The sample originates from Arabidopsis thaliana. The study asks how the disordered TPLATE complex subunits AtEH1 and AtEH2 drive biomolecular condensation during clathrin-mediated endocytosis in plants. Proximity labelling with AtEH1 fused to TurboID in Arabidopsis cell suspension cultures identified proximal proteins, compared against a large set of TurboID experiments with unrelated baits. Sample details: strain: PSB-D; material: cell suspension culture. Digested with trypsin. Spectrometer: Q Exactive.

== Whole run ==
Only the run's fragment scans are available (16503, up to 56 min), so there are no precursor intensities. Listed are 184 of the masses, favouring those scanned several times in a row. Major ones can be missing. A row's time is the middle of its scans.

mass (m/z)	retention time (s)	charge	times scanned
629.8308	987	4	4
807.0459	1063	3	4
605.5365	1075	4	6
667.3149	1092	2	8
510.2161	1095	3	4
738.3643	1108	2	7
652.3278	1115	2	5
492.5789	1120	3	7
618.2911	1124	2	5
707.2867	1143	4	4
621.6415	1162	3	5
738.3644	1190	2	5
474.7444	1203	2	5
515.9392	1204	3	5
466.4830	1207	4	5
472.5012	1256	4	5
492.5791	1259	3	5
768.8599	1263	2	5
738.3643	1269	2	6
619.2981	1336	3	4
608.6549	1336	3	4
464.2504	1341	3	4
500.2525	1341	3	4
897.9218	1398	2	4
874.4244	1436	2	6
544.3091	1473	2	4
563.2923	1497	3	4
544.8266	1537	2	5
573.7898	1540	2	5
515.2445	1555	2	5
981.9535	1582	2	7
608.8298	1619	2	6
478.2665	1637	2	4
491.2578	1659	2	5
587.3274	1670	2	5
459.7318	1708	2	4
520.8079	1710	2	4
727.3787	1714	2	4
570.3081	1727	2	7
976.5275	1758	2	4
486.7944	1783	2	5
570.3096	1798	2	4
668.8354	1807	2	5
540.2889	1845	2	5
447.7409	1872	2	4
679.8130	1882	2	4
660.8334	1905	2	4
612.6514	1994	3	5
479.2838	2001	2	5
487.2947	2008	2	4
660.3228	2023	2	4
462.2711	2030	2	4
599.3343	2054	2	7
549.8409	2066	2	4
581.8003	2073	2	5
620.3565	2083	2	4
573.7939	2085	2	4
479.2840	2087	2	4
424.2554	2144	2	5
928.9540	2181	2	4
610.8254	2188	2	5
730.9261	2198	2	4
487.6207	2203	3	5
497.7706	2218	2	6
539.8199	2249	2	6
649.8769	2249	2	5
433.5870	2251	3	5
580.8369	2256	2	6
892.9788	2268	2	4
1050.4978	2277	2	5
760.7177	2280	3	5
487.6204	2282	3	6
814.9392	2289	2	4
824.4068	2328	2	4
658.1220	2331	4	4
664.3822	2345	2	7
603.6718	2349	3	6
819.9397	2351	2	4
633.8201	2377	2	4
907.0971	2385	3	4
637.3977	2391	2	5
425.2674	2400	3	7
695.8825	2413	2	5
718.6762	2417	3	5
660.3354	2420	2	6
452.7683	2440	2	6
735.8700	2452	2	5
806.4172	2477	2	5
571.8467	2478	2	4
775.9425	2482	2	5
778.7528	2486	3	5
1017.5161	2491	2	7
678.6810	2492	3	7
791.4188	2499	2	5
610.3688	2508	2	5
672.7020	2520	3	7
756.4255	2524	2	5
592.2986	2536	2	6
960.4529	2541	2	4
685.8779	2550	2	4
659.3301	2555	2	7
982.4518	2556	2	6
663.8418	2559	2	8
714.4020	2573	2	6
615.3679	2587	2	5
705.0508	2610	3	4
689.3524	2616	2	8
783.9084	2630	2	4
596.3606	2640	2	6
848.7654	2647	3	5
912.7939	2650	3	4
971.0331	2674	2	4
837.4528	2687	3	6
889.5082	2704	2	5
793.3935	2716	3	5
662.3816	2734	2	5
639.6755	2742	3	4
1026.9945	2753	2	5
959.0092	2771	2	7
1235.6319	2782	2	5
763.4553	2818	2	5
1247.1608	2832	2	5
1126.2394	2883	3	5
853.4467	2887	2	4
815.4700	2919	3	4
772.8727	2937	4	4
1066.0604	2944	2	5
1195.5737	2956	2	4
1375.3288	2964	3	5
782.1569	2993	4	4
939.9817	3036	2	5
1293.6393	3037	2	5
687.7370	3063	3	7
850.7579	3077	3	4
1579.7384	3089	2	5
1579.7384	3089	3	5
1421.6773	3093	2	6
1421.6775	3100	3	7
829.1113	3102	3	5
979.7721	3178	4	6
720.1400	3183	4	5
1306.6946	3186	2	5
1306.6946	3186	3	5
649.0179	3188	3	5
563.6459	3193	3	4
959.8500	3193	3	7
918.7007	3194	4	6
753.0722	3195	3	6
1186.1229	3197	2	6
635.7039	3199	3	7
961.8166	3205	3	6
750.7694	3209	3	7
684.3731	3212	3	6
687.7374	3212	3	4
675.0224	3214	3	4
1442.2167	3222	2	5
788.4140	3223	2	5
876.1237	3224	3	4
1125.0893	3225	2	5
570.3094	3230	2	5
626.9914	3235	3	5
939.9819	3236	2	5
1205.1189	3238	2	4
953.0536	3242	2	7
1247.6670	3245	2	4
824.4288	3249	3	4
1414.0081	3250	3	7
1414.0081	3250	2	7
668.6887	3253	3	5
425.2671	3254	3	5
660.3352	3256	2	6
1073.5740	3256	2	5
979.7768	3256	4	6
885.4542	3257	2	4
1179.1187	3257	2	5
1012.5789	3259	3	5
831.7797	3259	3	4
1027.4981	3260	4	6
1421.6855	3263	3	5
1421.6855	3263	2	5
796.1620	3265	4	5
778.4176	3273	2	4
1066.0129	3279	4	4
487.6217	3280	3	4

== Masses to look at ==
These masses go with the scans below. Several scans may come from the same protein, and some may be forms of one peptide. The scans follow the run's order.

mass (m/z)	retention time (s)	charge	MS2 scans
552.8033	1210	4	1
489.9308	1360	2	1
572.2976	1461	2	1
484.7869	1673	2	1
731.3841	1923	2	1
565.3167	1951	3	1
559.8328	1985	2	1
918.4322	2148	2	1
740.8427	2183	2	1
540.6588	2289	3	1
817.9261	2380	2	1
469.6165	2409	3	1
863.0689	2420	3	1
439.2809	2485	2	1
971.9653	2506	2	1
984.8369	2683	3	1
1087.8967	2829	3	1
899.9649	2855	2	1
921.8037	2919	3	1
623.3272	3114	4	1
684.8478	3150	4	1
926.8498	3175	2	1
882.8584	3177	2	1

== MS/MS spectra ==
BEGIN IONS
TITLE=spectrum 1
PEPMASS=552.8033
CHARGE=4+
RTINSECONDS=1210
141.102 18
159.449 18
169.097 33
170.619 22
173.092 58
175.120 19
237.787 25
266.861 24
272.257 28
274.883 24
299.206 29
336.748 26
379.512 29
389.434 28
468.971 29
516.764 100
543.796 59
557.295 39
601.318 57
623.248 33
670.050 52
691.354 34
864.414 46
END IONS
Labelled peaks: none made
Peptide: no confident match

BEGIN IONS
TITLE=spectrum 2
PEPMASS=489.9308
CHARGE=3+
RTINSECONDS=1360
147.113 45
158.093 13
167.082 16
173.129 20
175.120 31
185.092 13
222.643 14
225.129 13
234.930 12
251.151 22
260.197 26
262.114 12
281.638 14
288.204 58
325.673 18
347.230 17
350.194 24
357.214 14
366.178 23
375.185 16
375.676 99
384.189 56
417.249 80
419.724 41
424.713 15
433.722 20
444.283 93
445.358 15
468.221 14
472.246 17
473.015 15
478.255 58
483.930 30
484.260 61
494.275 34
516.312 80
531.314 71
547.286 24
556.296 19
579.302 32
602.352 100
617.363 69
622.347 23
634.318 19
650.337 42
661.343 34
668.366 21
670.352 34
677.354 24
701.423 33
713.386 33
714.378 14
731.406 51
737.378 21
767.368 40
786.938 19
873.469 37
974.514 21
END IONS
Labelled peaks:
| m/z | ion |
|---|---|
| 147.11 | y1 |
| 260.20 | y2 |
| 347.23 | y3 |
| 444.28 | y4 |
| 222.64 | y4²⁺ |
| 531.31 | y5 |
| 602.35 | y6 |
| 701.42 | y7 |
| 873.47 | y9 |
| 974.51 | y10 |
| 556.30 | y11²⁺ |
| 670.35 | y13²⁺ |
| 357.21 | b3 |
| 494.28 | b4 |
| 767.37 | b7 |
| 384.19 | b7²⁺ |
| 433.72 | b8²⁺ |
| 661.34 | b13²⁺ |
| 547.29 | y11-H2O²⁺ |
| 375.19 | b7-H2O²⁺ |
| 375.68 | b7-NH3²⁺ |
| 424.71 | b8-H2O²⁺ |
| 483.93 | p-H2O³⁺ |
| 484.26 | p-NH3³⁺ |
| 167.08 | internal SP-H2O |
| 185.09 | internal SP |
| 251.15 | internal LH |
| 366.18 | internal DLH |
Peptide: KDLHTGDVASPSLK - 0.99
From: Protein RRP6-like 2 (RRP6L2, A9LLI7)

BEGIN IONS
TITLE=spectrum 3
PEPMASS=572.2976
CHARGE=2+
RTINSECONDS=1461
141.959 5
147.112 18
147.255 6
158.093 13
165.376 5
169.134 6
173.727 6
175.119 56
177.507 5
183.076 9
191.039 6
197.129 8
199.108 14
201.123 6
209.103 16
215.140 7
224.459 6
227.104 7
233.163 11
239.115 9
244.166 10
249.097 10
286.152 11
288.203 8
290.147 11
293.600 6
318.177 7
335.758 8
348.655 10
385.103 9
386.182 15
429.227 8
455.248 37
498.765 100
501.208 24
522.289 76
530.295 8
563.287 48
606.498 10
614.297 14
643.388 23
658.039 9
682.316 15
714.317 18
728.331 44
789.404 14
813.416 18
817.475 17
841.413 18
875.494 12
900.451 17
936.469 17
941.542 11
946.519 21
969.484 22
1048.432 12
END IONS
Labelled peaks:
| m/z | ion |
|---|---|
| 175.12 | y1 |
| 530.30 | y5 |
| 386.18 | b3 |
| 614.30 | b5 |
| 728.33 | b6 |
| 841.41 | b7 |
| 969.48 | b9 |
| 158.09 | y1-NH3 |
| 286.15 | y3-NH3 |
| 563.29 | p-H2O²⁺ |
Peptide: WQAVENLGAR - 0.45; else TLNSFYELR picked at isotope +1 - 0.05
From: Threonine dehydratase (At3g10050, Q8GUG5), if the peptide is right

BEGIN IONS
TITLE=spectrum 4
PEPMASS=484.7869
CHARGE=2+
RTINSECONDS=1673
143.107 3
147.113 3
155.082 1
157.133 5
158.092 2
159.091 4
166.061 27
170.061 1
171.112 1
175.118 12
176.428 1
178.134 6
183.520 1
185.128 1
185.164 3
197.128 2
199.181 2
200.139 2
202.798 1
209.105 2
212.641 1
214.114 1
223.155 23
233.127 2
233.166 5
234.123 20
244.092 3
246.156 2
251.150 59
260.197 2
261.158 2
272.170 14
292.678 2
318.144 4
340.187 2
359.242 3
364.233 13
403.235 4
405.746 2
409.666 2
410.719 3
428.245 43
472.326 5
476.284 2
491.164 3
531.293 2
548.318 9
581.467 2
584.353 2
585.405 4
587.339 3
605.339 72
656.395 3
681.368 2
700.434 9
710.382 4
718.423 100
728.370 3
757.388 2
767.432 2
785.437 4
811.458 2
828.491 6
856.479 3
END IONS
Labelled peaks:
| m/z | ion |
|---|---|
| 175.12 | y1 |
| 548.32 | y4 |
| 605.34 | y5 |
| 718.42 | y6 |
| 428.25 | y7²⁺ |
| 251.15 | b2 |
| 364.23 | b3 |
| 681.37 | b6 |
| 158.09 | y1-NH3 |
| 531.29 | y4-NH3 |
| 223.16 | a2 |
| 155.08 | internal GP |
| 171.11 | internal IG |
| 318.14 | internal GPY |
Peptide: IHIGPYLR - 0.99
From: Protein RRP6-like 2 (RRP6L2, A9LLI7)

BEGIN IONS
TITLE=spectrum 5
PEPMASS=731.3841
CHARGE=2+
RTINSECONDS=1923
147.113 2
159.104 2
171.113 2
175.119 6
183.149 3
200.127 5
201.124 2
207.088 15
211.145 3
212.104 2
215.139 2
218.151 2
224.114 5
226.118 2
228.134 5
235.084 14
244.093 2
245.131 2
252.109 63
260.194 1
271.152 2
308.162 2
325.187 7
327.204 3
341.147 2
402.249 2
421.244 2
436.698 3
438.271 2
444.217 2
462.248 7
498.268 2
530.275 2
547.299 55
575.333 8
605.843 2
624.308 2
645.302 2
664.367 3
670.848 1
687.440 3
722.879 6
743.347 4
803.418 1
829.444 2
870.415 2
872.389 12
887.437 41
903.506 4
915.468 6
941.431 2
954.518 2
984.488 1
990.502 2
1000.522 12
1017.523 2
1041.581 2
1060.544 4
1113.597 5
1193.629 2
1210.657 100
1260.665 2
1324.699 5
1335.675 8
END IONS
Labelled peaks:
| m/z | ion |
|---|---|
| 175.12 | y1 |
| 547.30 | y4 |
| 887.44 | y7 |
| 444.22 | y7²⁺ |
| 1000.52 | y8 |
| 1113.60 | y9 |
| 1210.66 | y10 |
| 1324.70 | y11 |
| 252.11 | b2 |
| 462.25 | b4 |
| 575.33 | b5 |
| 915.47 | b8 |
| 530.28 | y4-NH3 |
| 645.30 | y5-NH3 |
| 870.42 | y7-NH3 |
| 1193.63 | y10-NH3 |
| 235.08 | b2-NH3 |
| 224.11 | a2 |
| 183.15 | internal PI-CO |
| 211.15 | internal PI |
| 212.10 | internal NP |
| 226.12 | internal PQ |
| 244.09 | internal QD |
| 325.19 | internal NPI |
| 341.15 | internal PQD |
| 438.27 | internal NPIL |
| 664.37 | internal PILPQD |
Peptide: HNPILPQDPFQR - 0.99
From: Glutathione S-transferase U6 (GSTU6, Q9ZW26)

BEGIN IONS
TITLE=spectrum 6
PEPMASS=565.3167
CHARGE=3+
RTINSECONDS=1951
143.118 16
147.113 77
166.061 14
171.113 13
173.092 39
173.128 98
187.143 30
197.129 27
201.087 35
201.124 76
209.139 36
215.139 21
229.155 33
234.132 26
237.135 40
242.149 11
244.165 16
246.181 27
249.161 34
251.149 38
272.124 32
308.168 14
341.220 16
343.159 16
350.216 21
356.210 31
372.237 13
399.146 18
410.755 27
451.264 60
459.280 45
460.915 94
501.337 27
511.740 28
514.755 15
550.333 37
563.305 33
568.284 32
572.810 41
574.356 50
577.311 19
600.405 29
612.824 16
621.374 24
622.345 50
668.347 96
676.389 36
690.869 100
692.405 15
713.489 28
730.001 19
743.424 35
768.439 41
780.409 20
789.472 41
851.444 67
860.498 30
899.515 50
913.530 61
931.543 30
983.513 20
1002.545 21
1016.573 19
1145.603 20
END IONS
Labelled peaks:
| m/z | ion |
|---|---|
| 147.11 | y1 |
| 246.18 | y2 |
| 244.17 | y4²⁺ |
| 574.36 | y5 |
| 356.21 | y6²⁺ |
| 768.44 | y7 |
| 1002.55 | y9 |
| 572.81 | y11²⁺ |
| 622.35 | y12²⁺ |
| 690.87 | y13²⁺ |
| 460.92 | y13³⁺ |
| 201.12 | b2 |
| 451.26 | b4 |
| 550.33 | b5 |
| 621.37 | b6 |
| 692.41 | b7 |
| 983.51 | b10 |
| 668.35 | b13²⁺ |
| 229.16 | y2-NH3 |
| 173.13 | a2 |
| 143.12 | internal VA-CO |
| 171.11 | internal VA |
| 209.14 | internal HV-CO |
| 237.14 | internal HV |
| 242.15 | internal QI |
| 251.15 | internal LH |
| 341.22 | internal QIV |
| 350.22 | internal LHV |
Peptide: SLLHVAASFGHSQIVK - 0.99
From: Putative ankyrin (At2g03430, Q9ZQ79)

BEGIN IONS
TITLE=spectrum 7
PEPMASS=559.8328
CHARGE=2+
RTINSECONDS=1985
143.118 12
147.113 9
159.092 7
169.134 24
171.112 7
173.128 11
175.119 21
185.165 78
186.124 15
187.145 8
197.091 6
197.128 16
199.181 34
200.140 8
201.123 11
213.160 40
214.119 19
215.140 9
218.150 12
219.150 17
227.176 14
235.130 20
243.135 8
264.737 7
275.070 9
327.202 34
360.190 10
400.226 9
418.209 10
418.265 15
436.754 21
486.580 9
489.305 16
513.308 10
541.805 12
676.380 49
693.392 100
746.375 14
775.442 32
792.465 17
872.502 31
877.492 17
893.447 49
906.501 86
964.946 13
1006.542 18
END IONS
Labelled peaks:
| m/z | ion |
|---|---|
| 147.11 | y1 |
| 218.15 | y2 |
| 418.27 | y4 |
| 489.31 | y5 |
| 693.39 | y7 |
| 792.47 | y8 |
| 906.50 | y9 |
| 213.16 | b2 |
| 327.20 | b3 |
| 200.14 | y2-H2O |
| 201.12 | y2-NH3 |
| 775.44 | y8-NH3 |
| 185.17 | a2 |
| 186.12 | internal VN-CO |
| 214.12 | internal VN |
| 418.21 | internal NVGF |
Peptide: IVNVGFASLAK - 0.99
From: Glutathione S-transferase U6 (GSTU6, Q9ZW26)

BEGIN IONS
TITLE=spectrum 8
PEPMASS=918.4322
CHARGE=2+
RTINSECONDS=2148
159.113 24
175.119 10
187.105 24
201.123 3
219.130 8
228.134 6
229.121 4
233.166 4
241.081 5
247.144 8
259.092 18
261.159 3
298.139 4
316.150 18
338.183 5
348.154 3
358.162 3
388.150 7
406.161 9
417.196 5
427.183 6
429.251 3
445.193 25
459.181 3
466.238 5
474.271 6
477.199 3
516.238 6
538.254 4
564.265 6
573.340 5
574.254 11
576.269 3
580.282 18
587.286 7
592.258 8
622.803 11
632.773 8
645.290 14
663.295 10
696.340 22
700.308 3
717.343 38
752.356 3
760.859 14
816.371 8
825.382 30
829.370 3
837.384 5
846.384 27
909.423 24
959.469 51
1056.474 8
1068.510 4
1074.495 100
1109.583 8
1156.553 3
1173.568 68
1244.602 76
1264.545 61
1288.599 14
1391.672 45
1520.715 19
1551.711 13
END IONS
Labelled peaks:
| m/z | ion |
|---|---|
| 175.12 | y1 |
| 338.18 | y2 |
| 466.24 | y3 |
| 580.28 | y4 |
| 717.34 | y5 |
| 846.38 | y6 |
| 959.47 | y7 |
| 1074.50 | y8 |
| 1173.57 | y9 |
| 587.29 | y9²⁺ |
| 1244.60 | y10 |
| 622.80 | y10²⁺ |
| 1391.67 | y11 |
| 696.34 | y11²⁺ |
| 1520.72 | y12 |
| 760.86 | y12²⁺ |
| 825.38 | y13²⁺ |
| 187.11 | b2 |
| 316.15 | b3 |
| 445.19 | b4 |
| 592.26 | b5 |
| 663.30 | b6 |
| 700.31 | y5-NH3 |
| 816.37 | y13-H2O²⁺ |
| 298.14 | b3-H2O |
| 427.18 | b4-H2O |
| 574.25 | b5-H2O |
| 645.29 | b6-H2O |
| 159.11 | a2 |
| 417.20 | a4 |
| 564.27 | a5 |
| 909.42 | p-H2O²⁺ |
| 241.08 | internal EE-H2O |
| 259.09 | internal EE |
| 348.15 | internal EFA |
| 358.16 | internal VEE |
| 388.15 | internal EEF-H2O |
| 406.16 | internal EEF |
| 477.20 | internal EEFA |
Peptide: SVEEFAVDLEHNQYR - 0.99
From: Protein RRP6-like 2 (RRP6L2, A9LLI7) (or a close relative)

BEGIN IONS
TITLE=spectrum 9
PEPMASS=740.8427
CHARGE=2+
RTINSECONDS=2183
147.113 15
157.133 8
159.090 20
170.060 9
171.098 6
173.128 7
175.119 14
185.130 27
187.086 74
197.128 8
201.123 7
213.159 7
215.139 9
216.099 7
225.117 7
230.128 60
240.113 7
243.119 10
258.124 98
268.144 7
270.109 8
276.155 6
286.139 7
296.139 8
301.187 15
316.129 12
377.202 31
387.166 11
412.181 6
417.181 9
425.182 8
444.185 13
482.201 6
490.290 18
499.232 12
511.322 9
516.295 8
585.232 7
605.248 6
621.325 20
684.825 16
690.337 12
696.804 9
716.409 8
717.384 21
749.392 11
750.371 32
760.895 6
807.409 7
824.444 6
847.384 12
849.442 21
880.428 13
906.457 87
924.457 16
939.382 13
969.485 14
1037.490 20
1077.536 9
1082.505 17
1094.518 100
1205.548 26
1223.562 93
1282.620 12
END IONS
Labelled peaks:
| m/z | ion |
|---|---|
| 147.11 | y1 |
| 276.16 | y2 |
| 377.20 | y3 |
| 490.29 | y4 |
| 621.33 | y5 |
| 750.37 | y6 |
| 849.44 | y7 |
| 906.46 | y8 |
| 1037.49 | y9 |
| 1094.52 | y10 |
| 1223.56 | y11 |
| 258.12 | b2 |
| 387.17 | b3 |
| 444.19 | b4 |
| 696.80 | y12-NH3²⁺ |
| 240.11 | b2-H2O |
| 230.13 | a2 |
| 197.13 | internal IT-H2O |
| 215.14 | internal IT |
| 286.14 | internal GVE |
| 316.13 | internal WE |
| 417.18 | internal MGVE |
| 159.09 | immonium W |
Peptide: AWEGMGVEMITEK - 0.99
From: Glutathione S-transferase U6 (GSTU6, Q9ZW26)

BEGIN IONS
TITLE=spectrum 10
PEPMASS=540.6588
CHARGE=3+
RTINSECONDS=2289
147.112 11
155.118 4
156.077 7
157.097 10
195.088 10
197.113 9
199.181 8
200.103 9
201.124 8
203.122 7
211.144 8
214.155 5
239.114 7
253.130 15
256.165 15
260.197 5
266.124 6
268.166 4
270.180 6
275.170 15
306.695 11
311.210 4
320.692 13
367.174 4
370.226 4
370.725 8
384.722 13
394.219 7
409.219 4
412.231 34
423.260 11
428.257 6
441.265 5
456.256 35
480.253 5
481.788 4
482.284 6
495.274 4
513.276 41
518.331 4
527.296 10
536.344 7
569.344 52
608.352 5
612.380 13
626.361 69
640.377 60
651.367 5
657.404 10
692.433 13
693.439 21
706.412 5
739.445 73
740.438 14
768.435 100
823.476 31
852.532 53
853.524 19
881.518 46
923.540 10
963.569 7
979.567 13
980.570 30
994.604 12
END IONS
Labelled peaks:
| m/z | ion |
|---|---|
| 147.11 | y1 |
| 275.17 | y3 |
| 412.23 | y4 |
| 513.28 | y5 |
| 626.36 | y6 |
| 739.45 | y7 |
| 370.23 | y7²⁺ |
| 852.53 | y8 |
| 456.26 | b4 |
| 569.34 | b5 |
| 640.38 | b6 |
| 320.69 | b6²⁺ |
| 768.44 | b7 |
| 384.72 | b7²⁺ |
| 881.52 | b8 |
| 441.27 | b8²⁺ |
| 994.60 | b9 |
| 201.12 | y2-NH3 |
| 394.22 | y4-H2O |
| 608.35 | y6-H2O |
| 963.57 | y9-NH3 |
| 481.79 | y9-H2O²⁺ |
| 482.28 | y9-NH3²⁺ |
| 612.38 | a6 |
| 740.44 | a7 |
| 853.52 | a8 |
| 195.09 | internal HG |
| 200.10 | internal AQ |
| 239.11 | internal TH |
| 266.12 | internal HGA |
| 367.17 | internal THGA |
| 409.22 | internal LTHG |
Peptide: GRLEIAQLLLTHGAK - 0.99
From: Putative ankyrin (At2g03430, Q9ZQ79)
Looks chimeric with: VGVMGVIYLK, 2+, precursor 539.82. Ions: b2 157.10, b3 256.17, y2 260.20, y3 423.26, y4 536.34, y6 692.43, y7 823.48, y9 979.57

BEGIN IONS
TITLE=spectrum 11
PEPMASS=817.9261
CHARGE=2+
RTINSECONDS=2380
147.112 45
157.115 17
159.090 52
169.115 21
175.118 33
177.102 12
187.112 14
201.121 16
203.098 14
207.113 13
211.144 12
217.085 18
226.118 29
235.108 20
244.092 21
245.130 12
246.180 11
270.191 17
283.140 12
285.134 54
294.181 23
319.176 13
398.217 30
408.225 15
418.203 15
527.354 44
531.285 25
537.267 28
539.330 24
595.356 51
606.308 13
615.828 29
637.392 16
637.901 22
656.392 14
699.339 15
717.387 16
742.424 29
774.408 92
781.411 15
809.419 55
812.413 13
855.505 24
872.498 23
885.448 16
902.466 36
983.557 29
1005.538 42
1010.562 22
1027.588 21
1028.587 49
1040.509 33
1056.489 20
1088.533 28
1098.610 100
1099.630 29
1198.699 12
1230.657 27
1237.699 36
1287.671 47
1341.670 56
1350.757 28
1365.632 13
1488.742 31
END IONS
Labelled peaks:
| m/z | ion |
|---|---|
| 147.11 | y1 |
| 294.18 | y2 |
| 408.23 | y3 |
| 537.27 | y4 |
| 1040.51 | y8 |
| 270.19 | b2 |
| 595.36 | b5 |
| 742.42 | b6 |
| 855.51 | b7 |
| 983.56 | b8 |
| 1098.61 | b9 |
| 1341.67 | b11 |
| 1488.74 | b12 |
| 809.42 | p-NH3²⁺ |
Peptide: RIPLDFLQDENFK - 0.99
From: N-terminal acetyltransferase A complex auxiliary subunit NAA15 (NAA15, Q8VZM1)

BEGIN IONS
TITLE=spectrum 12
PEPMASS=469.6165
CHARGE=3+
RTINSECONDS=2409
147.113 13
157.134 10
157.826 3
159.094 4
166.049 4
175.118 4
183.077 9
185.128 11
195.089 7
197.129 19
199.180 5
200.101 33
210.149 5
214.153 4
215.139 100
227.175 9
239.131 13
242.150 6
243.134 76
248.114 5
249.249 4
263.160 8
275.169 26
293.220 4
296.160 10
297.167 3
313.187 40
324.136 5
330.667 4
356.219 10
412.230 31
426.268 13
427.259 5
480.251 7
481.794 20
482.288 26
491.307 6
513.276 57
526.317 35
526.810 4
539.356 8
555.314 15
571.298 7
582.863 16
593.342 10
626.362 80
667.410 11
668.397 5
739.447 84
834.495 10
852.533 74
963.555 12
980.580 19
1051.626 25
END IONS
Compared with scan 10, the neutral mass is about 213.13 Da lighter. Recurring here: that scan's y1, y3, y4, y5, y6, y7 and y8. Moved by the same mass: that scan's b4 to 243.13 (b2 here), b5 to 356.22 (b3 here), b6 to 427.26 (b4 here), b7 to 555.31 (b5 here), b8 to 668.40 (b6 here).
Labelled peaks:
| m/z | ion |
|---|---|
| 147.11 | y1 |
| 275.17 | y3 |
| 412.23 | y4 |
| 513.28 | y5 |
| 626.36 | y6 |
| 739.45 | y7 |
| 852.53 | y8 |
| 1051.63 | y10 |
| 526.32 | y10²⁺ |
| 582.86 | y11²⁺ |
| 243.13 | b2 |
| 356.22 | b3 |
| 427.26 | b4 |
| 555.31 | b5 |
| 668.40 | b6 |
| 963.56 | y9-NH3 |
| 481.79 | y9-H2O²⁺ |
| 482.29 | y9-NH3²⁺ |
| 215.14 | a2 |
| 157.13 | internal IA-CO |
| 185.13 | internal IA |
| 195.09 | internal HG |
| 199.18 | internal LL-CO |
| 200.10 | internal AQ |
| 214.15 | internal QL-CO |
| 227.18 | internal LL |
| 242.15 | internal QL |
| 313.19 | internal IAQ |
Peptide: LEIAQLLLTHGAK - 0.99
From: Putative ankyrin (At2g03430, Q9ZQ79)

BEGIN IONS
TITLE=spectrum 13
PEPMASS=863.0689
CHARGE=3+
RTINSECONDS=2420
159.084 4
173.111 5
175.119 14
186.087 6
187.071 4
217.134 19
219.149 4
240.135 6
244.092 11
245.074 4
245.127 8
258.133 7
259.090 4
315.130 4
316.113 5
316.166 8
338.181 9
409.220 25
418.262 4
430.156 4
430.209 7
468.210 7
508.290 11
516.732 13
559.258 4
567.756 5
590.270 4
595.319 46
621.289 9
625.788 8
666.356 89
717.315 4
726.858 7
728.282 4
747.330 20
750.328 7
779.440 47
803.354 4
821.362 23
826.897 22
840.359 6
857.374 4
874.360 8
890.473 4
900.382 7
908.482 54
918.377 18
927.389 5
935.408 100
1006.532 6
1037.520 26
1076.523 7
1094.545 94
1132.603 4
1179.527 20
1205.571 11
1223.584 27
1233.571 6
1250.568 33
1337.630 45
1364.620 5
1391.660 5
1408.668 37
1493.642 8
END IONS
Labelled peaks:
| m/z | ion |
|---|---|
| 175.12 | y1 |
| 338.18 | y2 |
| 409.22 | y3 |
| 508.29 | y4 |
| 595.32 | y5 |
| 666.36 | y6 |
| 779.44 | y7 |
| 908.48 | y8 |
| 1037.52 | y9 |
| 1094.55 | y10 |
| 1223.58 | y11 |
| 1337.63 | y12 |
| 1408.67 | y13 |
| 826.90 | y15²⁺ |
| 621.29 | b5 |
| 750.33 | b6 |
| 821.36 | b7 |
| 935.41 | b8 |
| 468.21 | b8²⁺ |
| 516.73 | b9²⁺ |
| 1179.53 | b10 |
| 590.27 | b10²⁺ |
| 1250.57 | b11 |
| 625.79 | b11²⁺ |
| 1364.62 | b12 |
| 1493.64 | b13 |
| 747.33 | b13²⁺ |
| 840.36 | b15²⁺ |
| 890.47 | y8-H2O |
| 1205.57 | y11-H2O |
| 240.14 | b2-H2O |
| 803.35 | b7-H2O |
| 918.38 | b8-NH3 |
| 186.09 | internal AN |
| 187.07 | internal EG |
| 217.13 | internal PF-CO |
| 244.09 | internal NE |
| 245.07 | internal DE |
| 245.13 | internal PF |
| 259.09 | internal EE |
| 315.13 | internal EAN |
| 316.11 | internal DEA |
| 316.17 | internal PFA |
| 430.16 | internal DEAN |
| 430.21 | internal ANPF |
Peptide: KETFDEANPFANEGEEIASVAYR - 0.99
From: Eukaryotic translation initiation factor 3 subunit D (TIF3D1, P56820)

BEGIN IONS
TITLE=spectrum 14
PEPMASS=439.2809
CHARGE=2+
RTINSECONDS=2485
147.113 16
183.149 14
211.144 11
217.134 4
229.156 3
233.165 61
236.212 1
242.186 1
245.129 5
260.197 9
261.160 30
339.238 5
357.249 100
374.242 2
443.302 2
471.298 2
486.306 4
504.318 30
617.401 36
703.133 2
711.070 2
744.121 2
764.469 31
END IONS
Labelled peaks:
| m/z | ion |
|---|---|
| 147.11 | y1 |
| 260.20 | y2 |
| 357.25 | y3 |
| 504.32 | y4 |
| 617.40 | y5 |
| 764.47 | y6 |
| 261.16 | b2 |
| 374.24 | b3 |
| 242.19 | y2-H2O |
| 339.24 | y3-H2O |
| 486.31 | y4-H2O |
| 233.17 | a2 |
| 183.15 | internal PL-CO |
| 211.14 | internal PL |
| 217.13 | internal FP-CO |
| 245.13 | internal FP |
| 471.30 | internal LFPL |
Peptide: LFLFPLK - 0.99
From: Protein PAL OF QUIRKY (POQ, Q9LF06)

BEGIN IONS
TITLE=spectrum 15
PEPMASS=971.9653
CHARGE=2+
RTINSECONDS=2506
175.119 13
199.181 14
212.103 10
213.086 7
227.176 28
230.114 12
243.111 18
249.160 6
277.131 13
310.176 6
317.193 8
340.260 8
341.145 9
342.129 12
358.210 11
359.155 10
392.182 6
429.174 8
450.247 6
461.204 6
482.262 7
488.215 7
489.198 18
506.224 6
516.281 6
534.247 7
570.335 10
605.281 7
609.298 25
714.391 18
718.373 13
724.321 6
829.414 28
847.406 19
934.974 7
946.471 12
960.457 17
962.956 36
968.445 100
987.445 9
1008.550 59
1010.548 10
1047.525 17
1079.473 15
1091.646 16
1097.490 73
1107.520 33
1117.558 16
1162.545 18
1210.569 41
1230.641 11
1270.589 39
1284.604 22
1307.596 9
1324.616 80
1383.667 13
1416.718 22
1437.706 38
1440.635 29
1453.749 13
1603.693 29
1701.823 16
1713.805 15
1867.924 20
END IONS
Labelled peaks:
| m/z | ion |
|---|---|
| 175.12 | y1 |
| 317.19 | y3 |
| 609.30 | y5 |
| 724.32 | y6 |
| 968.45 | y8 |
| 1097.49 | y9 |
| 1210.57 | y10 |
| 1324.62 | y11 |
| 1437.71 | y12 |
| 1713.81 | y14 |
| 230.11 | b2 |
| 359.16 | b3 |
| 506.22 | b4 |
| 1079.47 | y9-H2O |
| 1307.60 | y11-NH3 |
| 212.10 | b2-H2O |
| 213.09 | b2-NH3 |
| 341.15 | b3-H2O |
| 342.13 | b3-NH3 |
| 488.22 | b4-H2O |
| 489.20 | b4-NH3 |
| 829.41 | b7-NH3 |
| 962.96 | p-H2O²⁺ |
Peptide: QTEFLNIEPFDYEAAR - 0.99
From: Protein RRP6-like 2 (RRP6L2, A9LLI7)

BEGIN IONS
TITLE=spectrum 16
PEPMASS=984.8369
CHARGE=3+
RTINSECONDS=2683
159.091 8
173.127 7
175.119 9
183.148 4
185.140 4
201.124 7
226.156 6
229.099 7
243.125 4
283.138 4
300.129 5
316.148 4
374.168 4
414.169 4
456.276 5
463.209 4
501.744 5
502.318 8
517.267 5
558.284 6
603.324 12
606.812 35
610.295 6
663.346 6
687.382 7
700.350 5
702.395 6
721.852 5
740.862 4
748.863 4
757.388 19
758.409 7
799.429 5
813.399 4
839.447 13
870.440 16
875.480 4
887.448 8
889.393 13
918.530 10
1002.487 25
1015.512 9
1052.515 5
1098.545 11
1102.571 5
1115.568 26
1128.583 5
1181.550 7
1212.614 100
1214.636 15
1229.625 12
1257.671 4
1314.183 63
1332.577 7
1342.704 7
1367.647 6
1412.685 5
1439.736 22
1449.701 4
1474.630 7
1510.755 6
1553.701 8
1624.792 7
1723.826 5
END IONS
Labelled peaks:
| m/z | ion |
|---|---|
| 175.12 | y1 |
| 603.32 | y4 |
| 702.40 | y5 |
| 839.45 | y6 |
| 1212.61 | y9 |
| 606.81 | y9²⁺ |
| 663.35 | y10²⁺ |
| 1439.74 | y11 |
| 1510.76 | y12 |
| 1624.79 | y13 |
| 1412.69 | y23²⁺ |
| 226.16 | b2 |
| 889.39 | b7 |
| 1002.49 | b8 |
| 501.74 | b8²⁺ |
| 1115.57 | b9 |
| 558.28 | b9²⁺ |
| 1214.64 | b10 |
| 757.39 | b13²⁺ |
| 1098.55 | b9-NH3 |
| 748.86 | b13-NH3²⁺ |
| 300.13 | internal NNA |
| 374.17 | internal PFE |
| 414.17 | internal NNAN |
| 610.30 | internal PFEHV |
| 159.09 | immonium W |
Peptide: KPQEEYNILVNNANLPFEHVWLER - 0.99
From: Protein RRP6-like 2 (RRP6L2, A9LLI7)

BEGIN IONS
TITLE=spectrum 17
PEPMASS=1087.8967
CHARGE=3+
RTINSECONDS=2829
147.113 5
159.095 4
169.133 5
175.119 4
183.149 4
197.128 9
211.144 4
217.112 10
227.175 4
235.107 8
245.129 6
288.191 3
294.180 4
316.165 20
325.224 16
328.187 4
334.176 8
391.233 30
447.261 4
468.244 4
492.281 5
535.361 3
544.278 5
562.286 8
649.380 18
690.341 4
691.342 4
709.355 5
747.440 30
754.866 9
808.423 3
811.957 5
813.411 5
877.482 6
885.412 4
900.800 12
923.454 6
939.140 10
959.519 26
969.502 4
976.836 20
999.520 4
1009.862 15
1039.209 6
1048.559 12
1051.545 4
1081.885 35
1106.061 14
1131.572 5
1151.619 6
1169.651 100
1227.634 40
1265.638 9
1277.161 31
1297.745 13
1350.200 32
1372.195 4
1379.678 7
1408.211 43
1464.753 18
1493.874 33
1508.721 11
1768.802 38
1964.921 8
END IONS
Labelled peaks:
| m/z | ion |
|---|---|
| 147.11 | y1 |
| 294.18 | y2 |
| 391.23 | y3 |
| 492.28 | y4 |
| 959.52 | y8 |
| 1169.65 | y10 |
| 1297.75 | y11 |
| 649.38 | y11²⁺ |
| 1493.87 | y13 |
| 747.44 | y13²⁺ |
| 811.96 | y14²⁺ |
| 877.48 | y15²⁺ |
| 1048.56 | y18²⁺ |
| 1106.06 | y19²⁺ |
| 1227.63 | y21²⁺ |
| 1277.16 | y22²⁺ |
| 1408.21 | y24²⁺ |
| 1464.75 | y25²⁺ |
| 976.84 | y25³⁺ |
| 1009.86 | y26³⁺ |
| 235.11 | b2 |
| 334.18 | b3 |
| 447.26 | b4 |
| 562.29 | b5 |
| 709.36 | b6 |
| 808.42 | b7 |
| 923.45 | b8 |
| 1051.55 | b9 |
| 1265.64 | b11 |
| 1379.68 | b12 |
| 690.34 | b12²⁺ |
| 1508.72 | b13 |
| 754.87 | b13²⁺ |
| 1768.80 | b15 |
| 1964.92 | b17 |
| 316.17 | b3-H2O |
| 544.28 | b5-H2O |
| 691.34 | b6-H2O |
| 1081.89 | p-H2O³⁺ |
| 169.13 | internal PV-CO |
| 183.15 | internal PL-CO |
| 197.13 | internal PV |
| 211.14 | internal PL |
| 245.13 | internal PF |
| 325.22 | internal PVK |
| 328.19 | internal VLD |
| 468.24 | internal PLEQ |
| 535.36 | internal PVKPL |
Peptide: FSVLDFVDKDVNEMEPVKPLPLEQTPFK - 0.99
From: Protein RRP6-like 2 (RRP6L2, A9LLI7)

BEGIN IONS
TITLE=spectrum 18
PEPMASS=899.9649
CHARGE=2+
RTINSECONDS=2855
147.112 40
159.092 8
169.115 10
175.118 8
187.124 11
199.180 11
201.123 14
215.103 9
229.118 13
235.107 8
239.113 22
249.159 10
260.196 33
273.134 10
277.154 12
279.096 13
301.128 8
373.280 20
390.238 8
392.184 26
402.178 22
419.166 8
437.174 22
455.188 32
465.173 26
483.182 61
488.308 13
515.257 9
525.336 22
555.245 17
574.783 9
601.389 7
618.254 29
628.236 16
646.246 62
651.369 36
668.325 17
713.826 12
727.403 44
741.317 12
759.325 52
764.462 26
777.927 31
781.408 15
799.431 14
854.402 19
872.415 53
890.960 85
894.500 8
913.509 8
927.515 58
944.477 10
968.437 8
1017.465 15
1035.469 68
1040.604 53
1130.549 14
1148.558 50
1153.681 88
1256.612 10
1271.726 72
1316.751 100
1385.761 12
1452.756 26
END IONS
Labelled peaks:
| m/z | ion |
|---|---|
| 147.11 | y1 |
| 260.20 | y2 |
| 373.28 | y3 |
| 488.31 | y4 |
| 651.37 | y5 |
| 764.46 | y6 |
| 927.52 | y7 |
| 1040.60 | y8 |
| 1153.68 | y9 |
| 1316.75 | y10 |
| 727.40 | y11²⁺ |
| 777.93 | y12²⁺ |
| 483.18 | b4 |
| 646.25 | b5 |
| 759.33 | b6 |
| 872.42 | b7 |
| 1035.47 | b8 |
| 1148.56 | b9 |
| 574.78 | b9²⁺ |
| 713.83 | b11²⁺ |
| 465.17 | b4-H2O |
| 628.24 | b5-H2O |
| 741.32 | b6-H2O |
| 854.40 | b7-H2O |
| 1017.47 | b8-H2O |
| 1130.55 | b9-H2O |
| 455.19 | a4 |
| 618.25 | a5 |
| 890.96 | p-H2O²⁺ |
| 201.12 | internal DL-CO |
| 229.12 | internal DL |
| 239.11 | internal TH |
| 249.16 | internal YL-CO |
| 273.13 | internal HY-CO |
| 277.15 | internal YL |
| 279.10 | internal YD |
| 301.13 | internal HY |
| 390.24 | internal YLL |
| 392.18 | internal IYD |
| 402.18 | internal THY |
| 515.26 | internal THYL |
| 555.25 | internal YIYD |
Peptide: EDTHYLLYIYDLIK - 0.99
From: Protein RRP6-like 2 (RRP6L2, A9LLI7)

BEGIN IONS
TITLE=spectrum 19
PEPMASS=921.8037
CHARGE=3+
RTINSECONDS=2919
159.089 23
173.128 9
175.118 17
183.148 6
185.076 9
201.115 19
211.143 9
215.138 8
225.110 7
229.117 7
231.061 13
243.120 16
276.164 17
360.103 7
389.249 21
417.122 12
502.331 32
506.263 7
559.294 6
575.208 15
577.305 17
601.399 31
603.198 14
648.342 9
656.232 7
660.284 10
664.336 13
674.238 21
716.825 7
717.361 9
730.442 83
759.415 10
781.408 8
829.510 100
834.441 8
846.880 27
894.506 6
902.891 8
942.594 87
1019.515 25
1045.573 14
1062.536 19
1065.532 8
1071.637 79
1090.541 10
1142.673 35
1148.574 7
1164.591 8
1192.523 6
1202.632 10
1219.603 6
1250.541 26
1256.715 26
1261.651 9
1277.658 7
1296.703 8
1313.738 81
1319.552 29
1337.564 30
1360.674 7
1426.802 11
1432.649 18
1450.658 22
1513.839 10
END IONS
Labelled peaks:
| m/z | ion |
|---|---|
| 175.12 | y1 |
| 276.16 | y2 |
| 389.25 | y3 |
| 502.33 | y4 |
| 601.40 | y5 |
| 730.44 | y6 |
| 829.51 | y7 |
| 942.59 | y8 |
| 1071.64 | y9 |
| 1142.67 | y10 |
| 1256.72 | y11 |
| 1313.74 | y12 |
| 1426.80 | y13 |
| 1513.84 | y14 |
| 1045.57 | y20²⁺ |
| 1202.63 | y23²⁺ |
| 231.06 | b2 |
| 360.10 | b3 |
| 417.12 | b4 |
| 603.20 | b5 |
| 674.24 | b6 |
| 1250.54 | b12 |
| 1337.56 | b13 |
| 1450.66 | b14 |
| 846.88 | b17²⁺ |
| 1296.70 | y12-NH3 |
| 656.23 | b6-H2O |
| 1319.55 | b13-H2O |
| 660.28 | b13-H2O²⁺ |
| 1432.65 | b14-H2O |
| 716.83 | b14-H2O²⁺ |
| 902.89 | b18-NH3²⁺ |
| 575.21 | a5 |
| 183.15 | internal PL-CO |
| 211.14 | internal PL |
| 215.14 | internal LT |
| 229.12 | internal VE |
| 577.31 | internal PLHSAA |
| 159.09 | immonium W |
Peptide: DDEGWAPLHSAASIGNAELVEVLLTR - 0.99
From: Putative ankyrin (At2g03430, Q9ZQ79)

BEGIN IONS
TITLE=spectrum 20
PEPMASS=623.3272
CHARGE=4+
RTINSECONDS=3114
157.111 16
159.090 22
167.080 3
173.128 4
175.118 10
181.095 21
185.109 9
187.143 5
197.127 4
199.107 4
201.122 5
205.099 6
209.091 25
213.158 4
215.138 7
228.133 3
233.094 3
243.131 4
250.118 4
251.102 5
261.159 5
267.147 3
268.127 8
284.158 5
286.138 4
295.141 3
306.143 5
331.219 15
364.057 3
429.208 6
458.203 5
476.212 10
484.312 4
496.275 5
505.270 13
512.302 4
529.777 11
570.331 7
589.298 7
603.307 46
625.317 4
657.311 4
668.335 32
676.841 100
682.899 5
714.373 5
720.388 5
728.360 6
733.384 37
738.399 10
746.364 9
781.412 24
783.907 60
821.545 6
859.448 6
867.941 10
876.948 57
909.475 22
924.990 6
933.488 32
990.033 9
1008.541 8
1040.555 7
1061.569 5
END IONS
Labelled peaks:
| m/z | ion |
|---|---|
| 175.12 | y1 |
| 331.22 | y2 |
| 746.36 | y5 |
| 529.78 | y8²⁺ |
| 603.31 | y9²⁺ |
| 676.84 | y10²⁺ |
| 733.38 | y11²⁺ |
| 783.91 | y12²⁺ |
| 876.95 | y13²⁺ |
| 933.49 | y14²⁺ |
| 990.03 | y15²⁺ |
| 1040.56 | y16²⁺ |
| 625.32 | b6 |
| 738.40 | b7 |
| 728.36 | y5-H2O |
| 668.34 | y10-NH3²⁺ |
| 867.94 | y13-H2O²⁺ |
| 209.09 | b2-H2O |
| 306.14 | b3-H2O |
| 720.39 | b7-H2O |
| 199.11 | a2 |
| 187.14 | internal TL-CO |
| 197.13 | internal TL-H2O |
| 215.14 | internal TL |
| 261.16 | internal LF |
| 267.15 | internal FF-CO |
| 268.13 | internal PST-H2O |
| 286.14 | internal PST |
| 295.14 | internal FF |
| 496.28 | internal PPSTL |
| 512.30 | internal PSTLL |
| 159.09 | immonium W |
Peptide: EPPSTLLWTLFFLAQHYDRR - 0.99
From: N-terminal acetyltransferase A complex auxiliary subunit NAA15 (NAA15, Q8VZM1)
Looks chimeric with: TMTLVEAIVQLYTTQR, 3+, precursor 623.00. Ions: b2 233.09, y4 505.27, y6 781.41, b8 859.45, y7 909.48, y8 1008.54

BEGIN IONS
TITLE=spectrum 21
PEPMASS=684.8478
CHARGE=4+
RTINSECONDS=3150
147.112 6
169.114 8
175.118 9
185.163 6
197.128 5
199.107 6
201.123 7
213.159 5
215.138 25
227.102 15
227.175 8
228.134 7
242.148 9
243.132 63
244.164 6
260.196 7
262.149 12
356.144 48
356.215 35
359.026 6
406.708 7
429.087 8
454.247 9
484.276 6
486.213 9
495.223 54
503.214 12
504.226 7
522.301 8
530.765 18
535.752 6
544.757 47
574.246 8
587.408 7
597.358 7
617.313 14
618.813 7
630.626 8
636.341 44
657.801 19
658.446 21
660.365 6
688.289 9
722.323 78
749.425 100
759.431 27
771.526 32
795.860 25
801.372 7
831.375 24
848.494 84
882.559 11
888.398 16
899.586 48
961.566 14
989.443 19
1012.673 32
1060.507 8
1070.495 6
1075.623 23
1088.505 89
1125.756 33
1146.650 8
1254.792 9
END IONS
Labelled peaks:
| m/z | ion |
|---|---|
| 175.12 | y1 |
| 262.15 | y2 |
| 522.30 | y4 |
| 636.34 | y5 |
| 749.43 | y6 |
| 848.49 | y7 |
| 961.57 | y8 |
| 1075.62 | y9 |
| 1146.65 | y10 |
| 504.23 | b5 |
| 617.31 | b6 |
| 989.44 | b9 |
| 495.22 | b9²⁺ |
| 1088.51 | b10 |
| 544.76 | b10²⁺ |
| 657.80 | b12²⁺ |
| 722.32 | b13²⁺ |
| 795.86 | b14²⁺ |
| 831.38 | b15²⁺ |
| 888.40 | b16²⁺ |
| 486.21 | b5-H2O |
| 1070.50 | b10-H2O |
| 535.75 | b10-H2O²⁺ |
| 1060.51 | a10 |
| 185.16 | internal LV-CO |
| 197.13 | internal VP |
| 199.11 | internal PE-CO |
| 201.12 | internal IS |
| 213.16 | internal LV |
| 227.10 | internal PE |
| 228.13 | internal NL |
| 242.15 | internal IQ |
| 356.14 | internal PEE |
| 503.21 | internal PEEF |
| 574.25 | internal PEEFA |
| 688.29 | internal PEEFAN |
Peptide: HTGHAIQEDVPEEFANLVLNFISR - 0.99
From: Protein phosphatase methylesterase 1 (At4g10050, A0A654FMS2)

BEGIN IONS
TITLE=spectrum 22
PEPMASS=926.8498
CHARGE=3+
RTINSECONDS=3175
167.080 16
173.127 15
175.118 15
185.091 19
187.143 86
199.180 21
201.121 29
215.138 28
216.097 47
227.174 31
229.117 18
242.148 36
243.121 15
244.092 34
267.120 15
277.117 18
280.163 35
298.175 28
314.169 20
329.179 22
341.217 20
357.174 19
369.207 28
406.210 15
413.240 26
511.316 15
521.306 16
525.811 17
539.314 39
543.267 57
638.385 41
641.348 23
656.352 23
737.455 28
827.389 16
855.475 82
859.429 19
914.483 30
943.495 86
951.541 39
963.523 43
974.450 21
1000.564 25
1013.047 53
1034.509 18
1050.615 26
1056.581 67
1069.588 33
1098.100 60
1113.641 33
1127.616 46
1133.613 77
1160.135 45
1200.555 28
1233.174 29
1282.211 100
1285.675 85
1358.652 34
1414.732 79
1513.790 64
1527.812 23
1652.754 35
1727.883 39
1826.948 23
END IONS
Labelled peaks:
| m/z | ion |
|---|---|
| 406.21 | y3 |
| 543.27 | y4 |
| 656.35 | y5 |
| 943.50 | y8 |
| 1056.58 | y9 |
| 1127.62 | y10 |
| 1285.68 | y12 |
| 1414.73 | y13 |
| 1513.79 | y14 |
| 1727.88 | y16 |
| 1826.95 | y17 |
| 963.52 | y18²⁺ |
| 1013.05 | y19²⁺ |
| 1069.59 | y20²⁺ |
| 1098.10 | y21²⁺ |
| 1133.61 | y22²⁺ |
| 1282.21 | y25²⁺ |
| 215.14 | b2 |
| 187.14 | a2 |
| 167.08 | internal PS-H2O |
| 173.13 | internal SL-CO |
| 185.09 | internal PS |
| 199.18 | internal LI-CO |
| 201.12 | internal SL |
| 227.17 | internal LI |
| 229.12 | internal VE |
| 242.15 | internal LAG |
| 280.16 | internal LPS-H2O |
| 298.18 | internal LPS |
| 314.17 | internal VVD |
| 329.18 | internal SLAG |
| 341.22 | internal AGLV |
| 413.24 | internal VVVD |
| 539.31 | internal PSLAGL |
Peptide: TLPSLAGLVVVDVVEGTAISSLIHMQK picked at isotope +1 - 0.99
From: Protein phosphatase methylesterase 1 (At4g10050, A0A654FMS2)

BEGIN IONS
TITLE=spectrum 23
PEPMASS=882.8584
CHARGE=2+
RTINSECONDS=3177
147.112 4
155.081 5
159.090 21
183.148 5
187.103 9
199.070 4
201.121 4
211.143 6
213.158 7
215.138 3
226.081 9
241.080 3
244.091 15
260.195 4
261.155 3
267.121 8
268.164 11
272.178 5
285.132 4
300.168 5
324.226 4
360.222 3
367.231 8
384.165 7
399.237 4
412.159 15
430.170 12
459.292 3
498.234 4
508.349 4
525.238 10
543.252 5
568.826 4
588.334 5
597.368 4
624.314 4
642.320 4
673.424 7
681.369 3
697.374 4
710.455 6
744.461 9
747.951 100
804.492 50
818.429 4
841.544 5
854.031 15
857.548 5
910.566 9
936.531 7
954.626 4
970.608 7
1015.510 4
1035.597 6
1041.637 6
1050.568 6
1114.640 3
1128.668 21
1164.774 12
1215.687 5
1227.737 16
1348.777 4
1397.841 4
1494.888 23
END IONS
Labelled peaks: none made
Peptide: no reliable match

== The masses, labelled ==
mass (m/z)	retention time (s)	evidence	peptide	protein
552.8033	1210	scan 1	unknown	-
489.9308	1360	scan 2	KDLHTGDVASPSLK	RRP6L2
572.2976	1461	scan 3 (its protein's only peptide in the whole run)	WQAVENLGAR (only a guess)	Threonine dehydratase (Q8GUG5), if the peptide is right (rests on one peptide)
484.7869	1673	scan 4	IHIGPYLR	RRP6L2
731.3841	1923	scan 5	HNPILPQDPFQR	GSTU6
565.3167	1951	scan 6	SLLHVAASFGHSQIVK	Putative ankyrin (Q9ZQ79)
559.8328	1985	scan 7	IVNVGFASLAK	GSTU6
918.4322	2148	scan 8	SVEEFAVDLEHNQYR	RRP6L2 (or a close relative)
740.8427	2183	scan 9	AWEGMGVEMITEK	GSTU6
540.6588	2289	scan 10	GRLEIAQLLLTHGAK	Putative ankyrin (Q9ZQ79)
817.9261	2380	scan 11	RIPLDFLQDENFK	NAA15
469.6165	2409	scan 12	LEIAQLLLTHGAK	Putative ankyrin (Q9ZQ79)
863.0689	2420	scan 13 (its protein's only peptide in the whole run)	KETFDEANPFANEGEEIASVAYR	TIF3D1 (rests on one peptide)
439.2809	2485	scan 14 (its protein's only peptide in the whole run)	LFLFPLK	POQ (rests on one peptide)
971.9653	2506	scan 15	QTEFLNIEPFDYEAAR	RRP6L2
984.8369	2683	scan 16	KPQEEYNILVNNANLPFEHVWLER	RRP6L2
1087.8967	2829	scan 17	FSVLDFVDKDVNEMEPVKPLPLEQTPFK	RRP6L2
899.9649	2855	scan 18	EDTHYLLYIYDLIK	RRP6L2
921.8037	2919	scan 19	DDEGWAPLHSAASIGNAELVEVLLTR	Putative ankyrin (Q9ZQ79)
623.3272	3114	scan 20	EPPSTLLWTLFFLAQHYDRR	NAA15
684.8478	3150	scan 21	HTGHAIQEDVPEEFANLVLNFISR	Protein phosphatase methylesterase 1 (A0A654FMS2)
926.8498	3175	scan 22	TLPSLAGLVVVDVVEGTAISSLIHMQK picked at isotope +1	Protein phosphatase methylesterase 1 (A0A654FMS2)
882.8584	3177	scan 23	unknown	-

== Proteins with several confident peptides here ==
- Scans 2, 4, 8, 15, 16, 17 and 18: 7 peptides of Protein RRP6-like 2 (RRP6L2, A9LLI7). These scans cover residues 197-220, 234-261, 278-292, 319-326, 412-425, 586-599 and 801-816 of its 870 residues. 1 of the peptides could also come from a close relative.
- Scans 5, 7 and 9: 3 peptides of Glutathione S-transferase U6 (GSTU6, Q9ZW26). These scans cover residues 82-93, 107-117 and 169-181 of its 223 residues.
- Scans 6, 10, 12 and 19: 4 peptides of Putative ankyrin (At2g03430, Q9ZQ79). These scans cover residues 49-64, 80-105 and 127-141 of its 247 residues.
- Scans 11 and 20: 2 peptides of N-terminal acetyltransferase A complex auxiliary subunit NAA15 (NAA15, Q8VZM1). These scans cover residues 303-315 and 374-393 of its 897 residues.
- Scans 21 and 22: 2 peptides of Protein phosphatase methylesterase 1 (At4g10050, A0A654FMS2). These scans cover residues 170-196 and 305-328 of its 350 residues.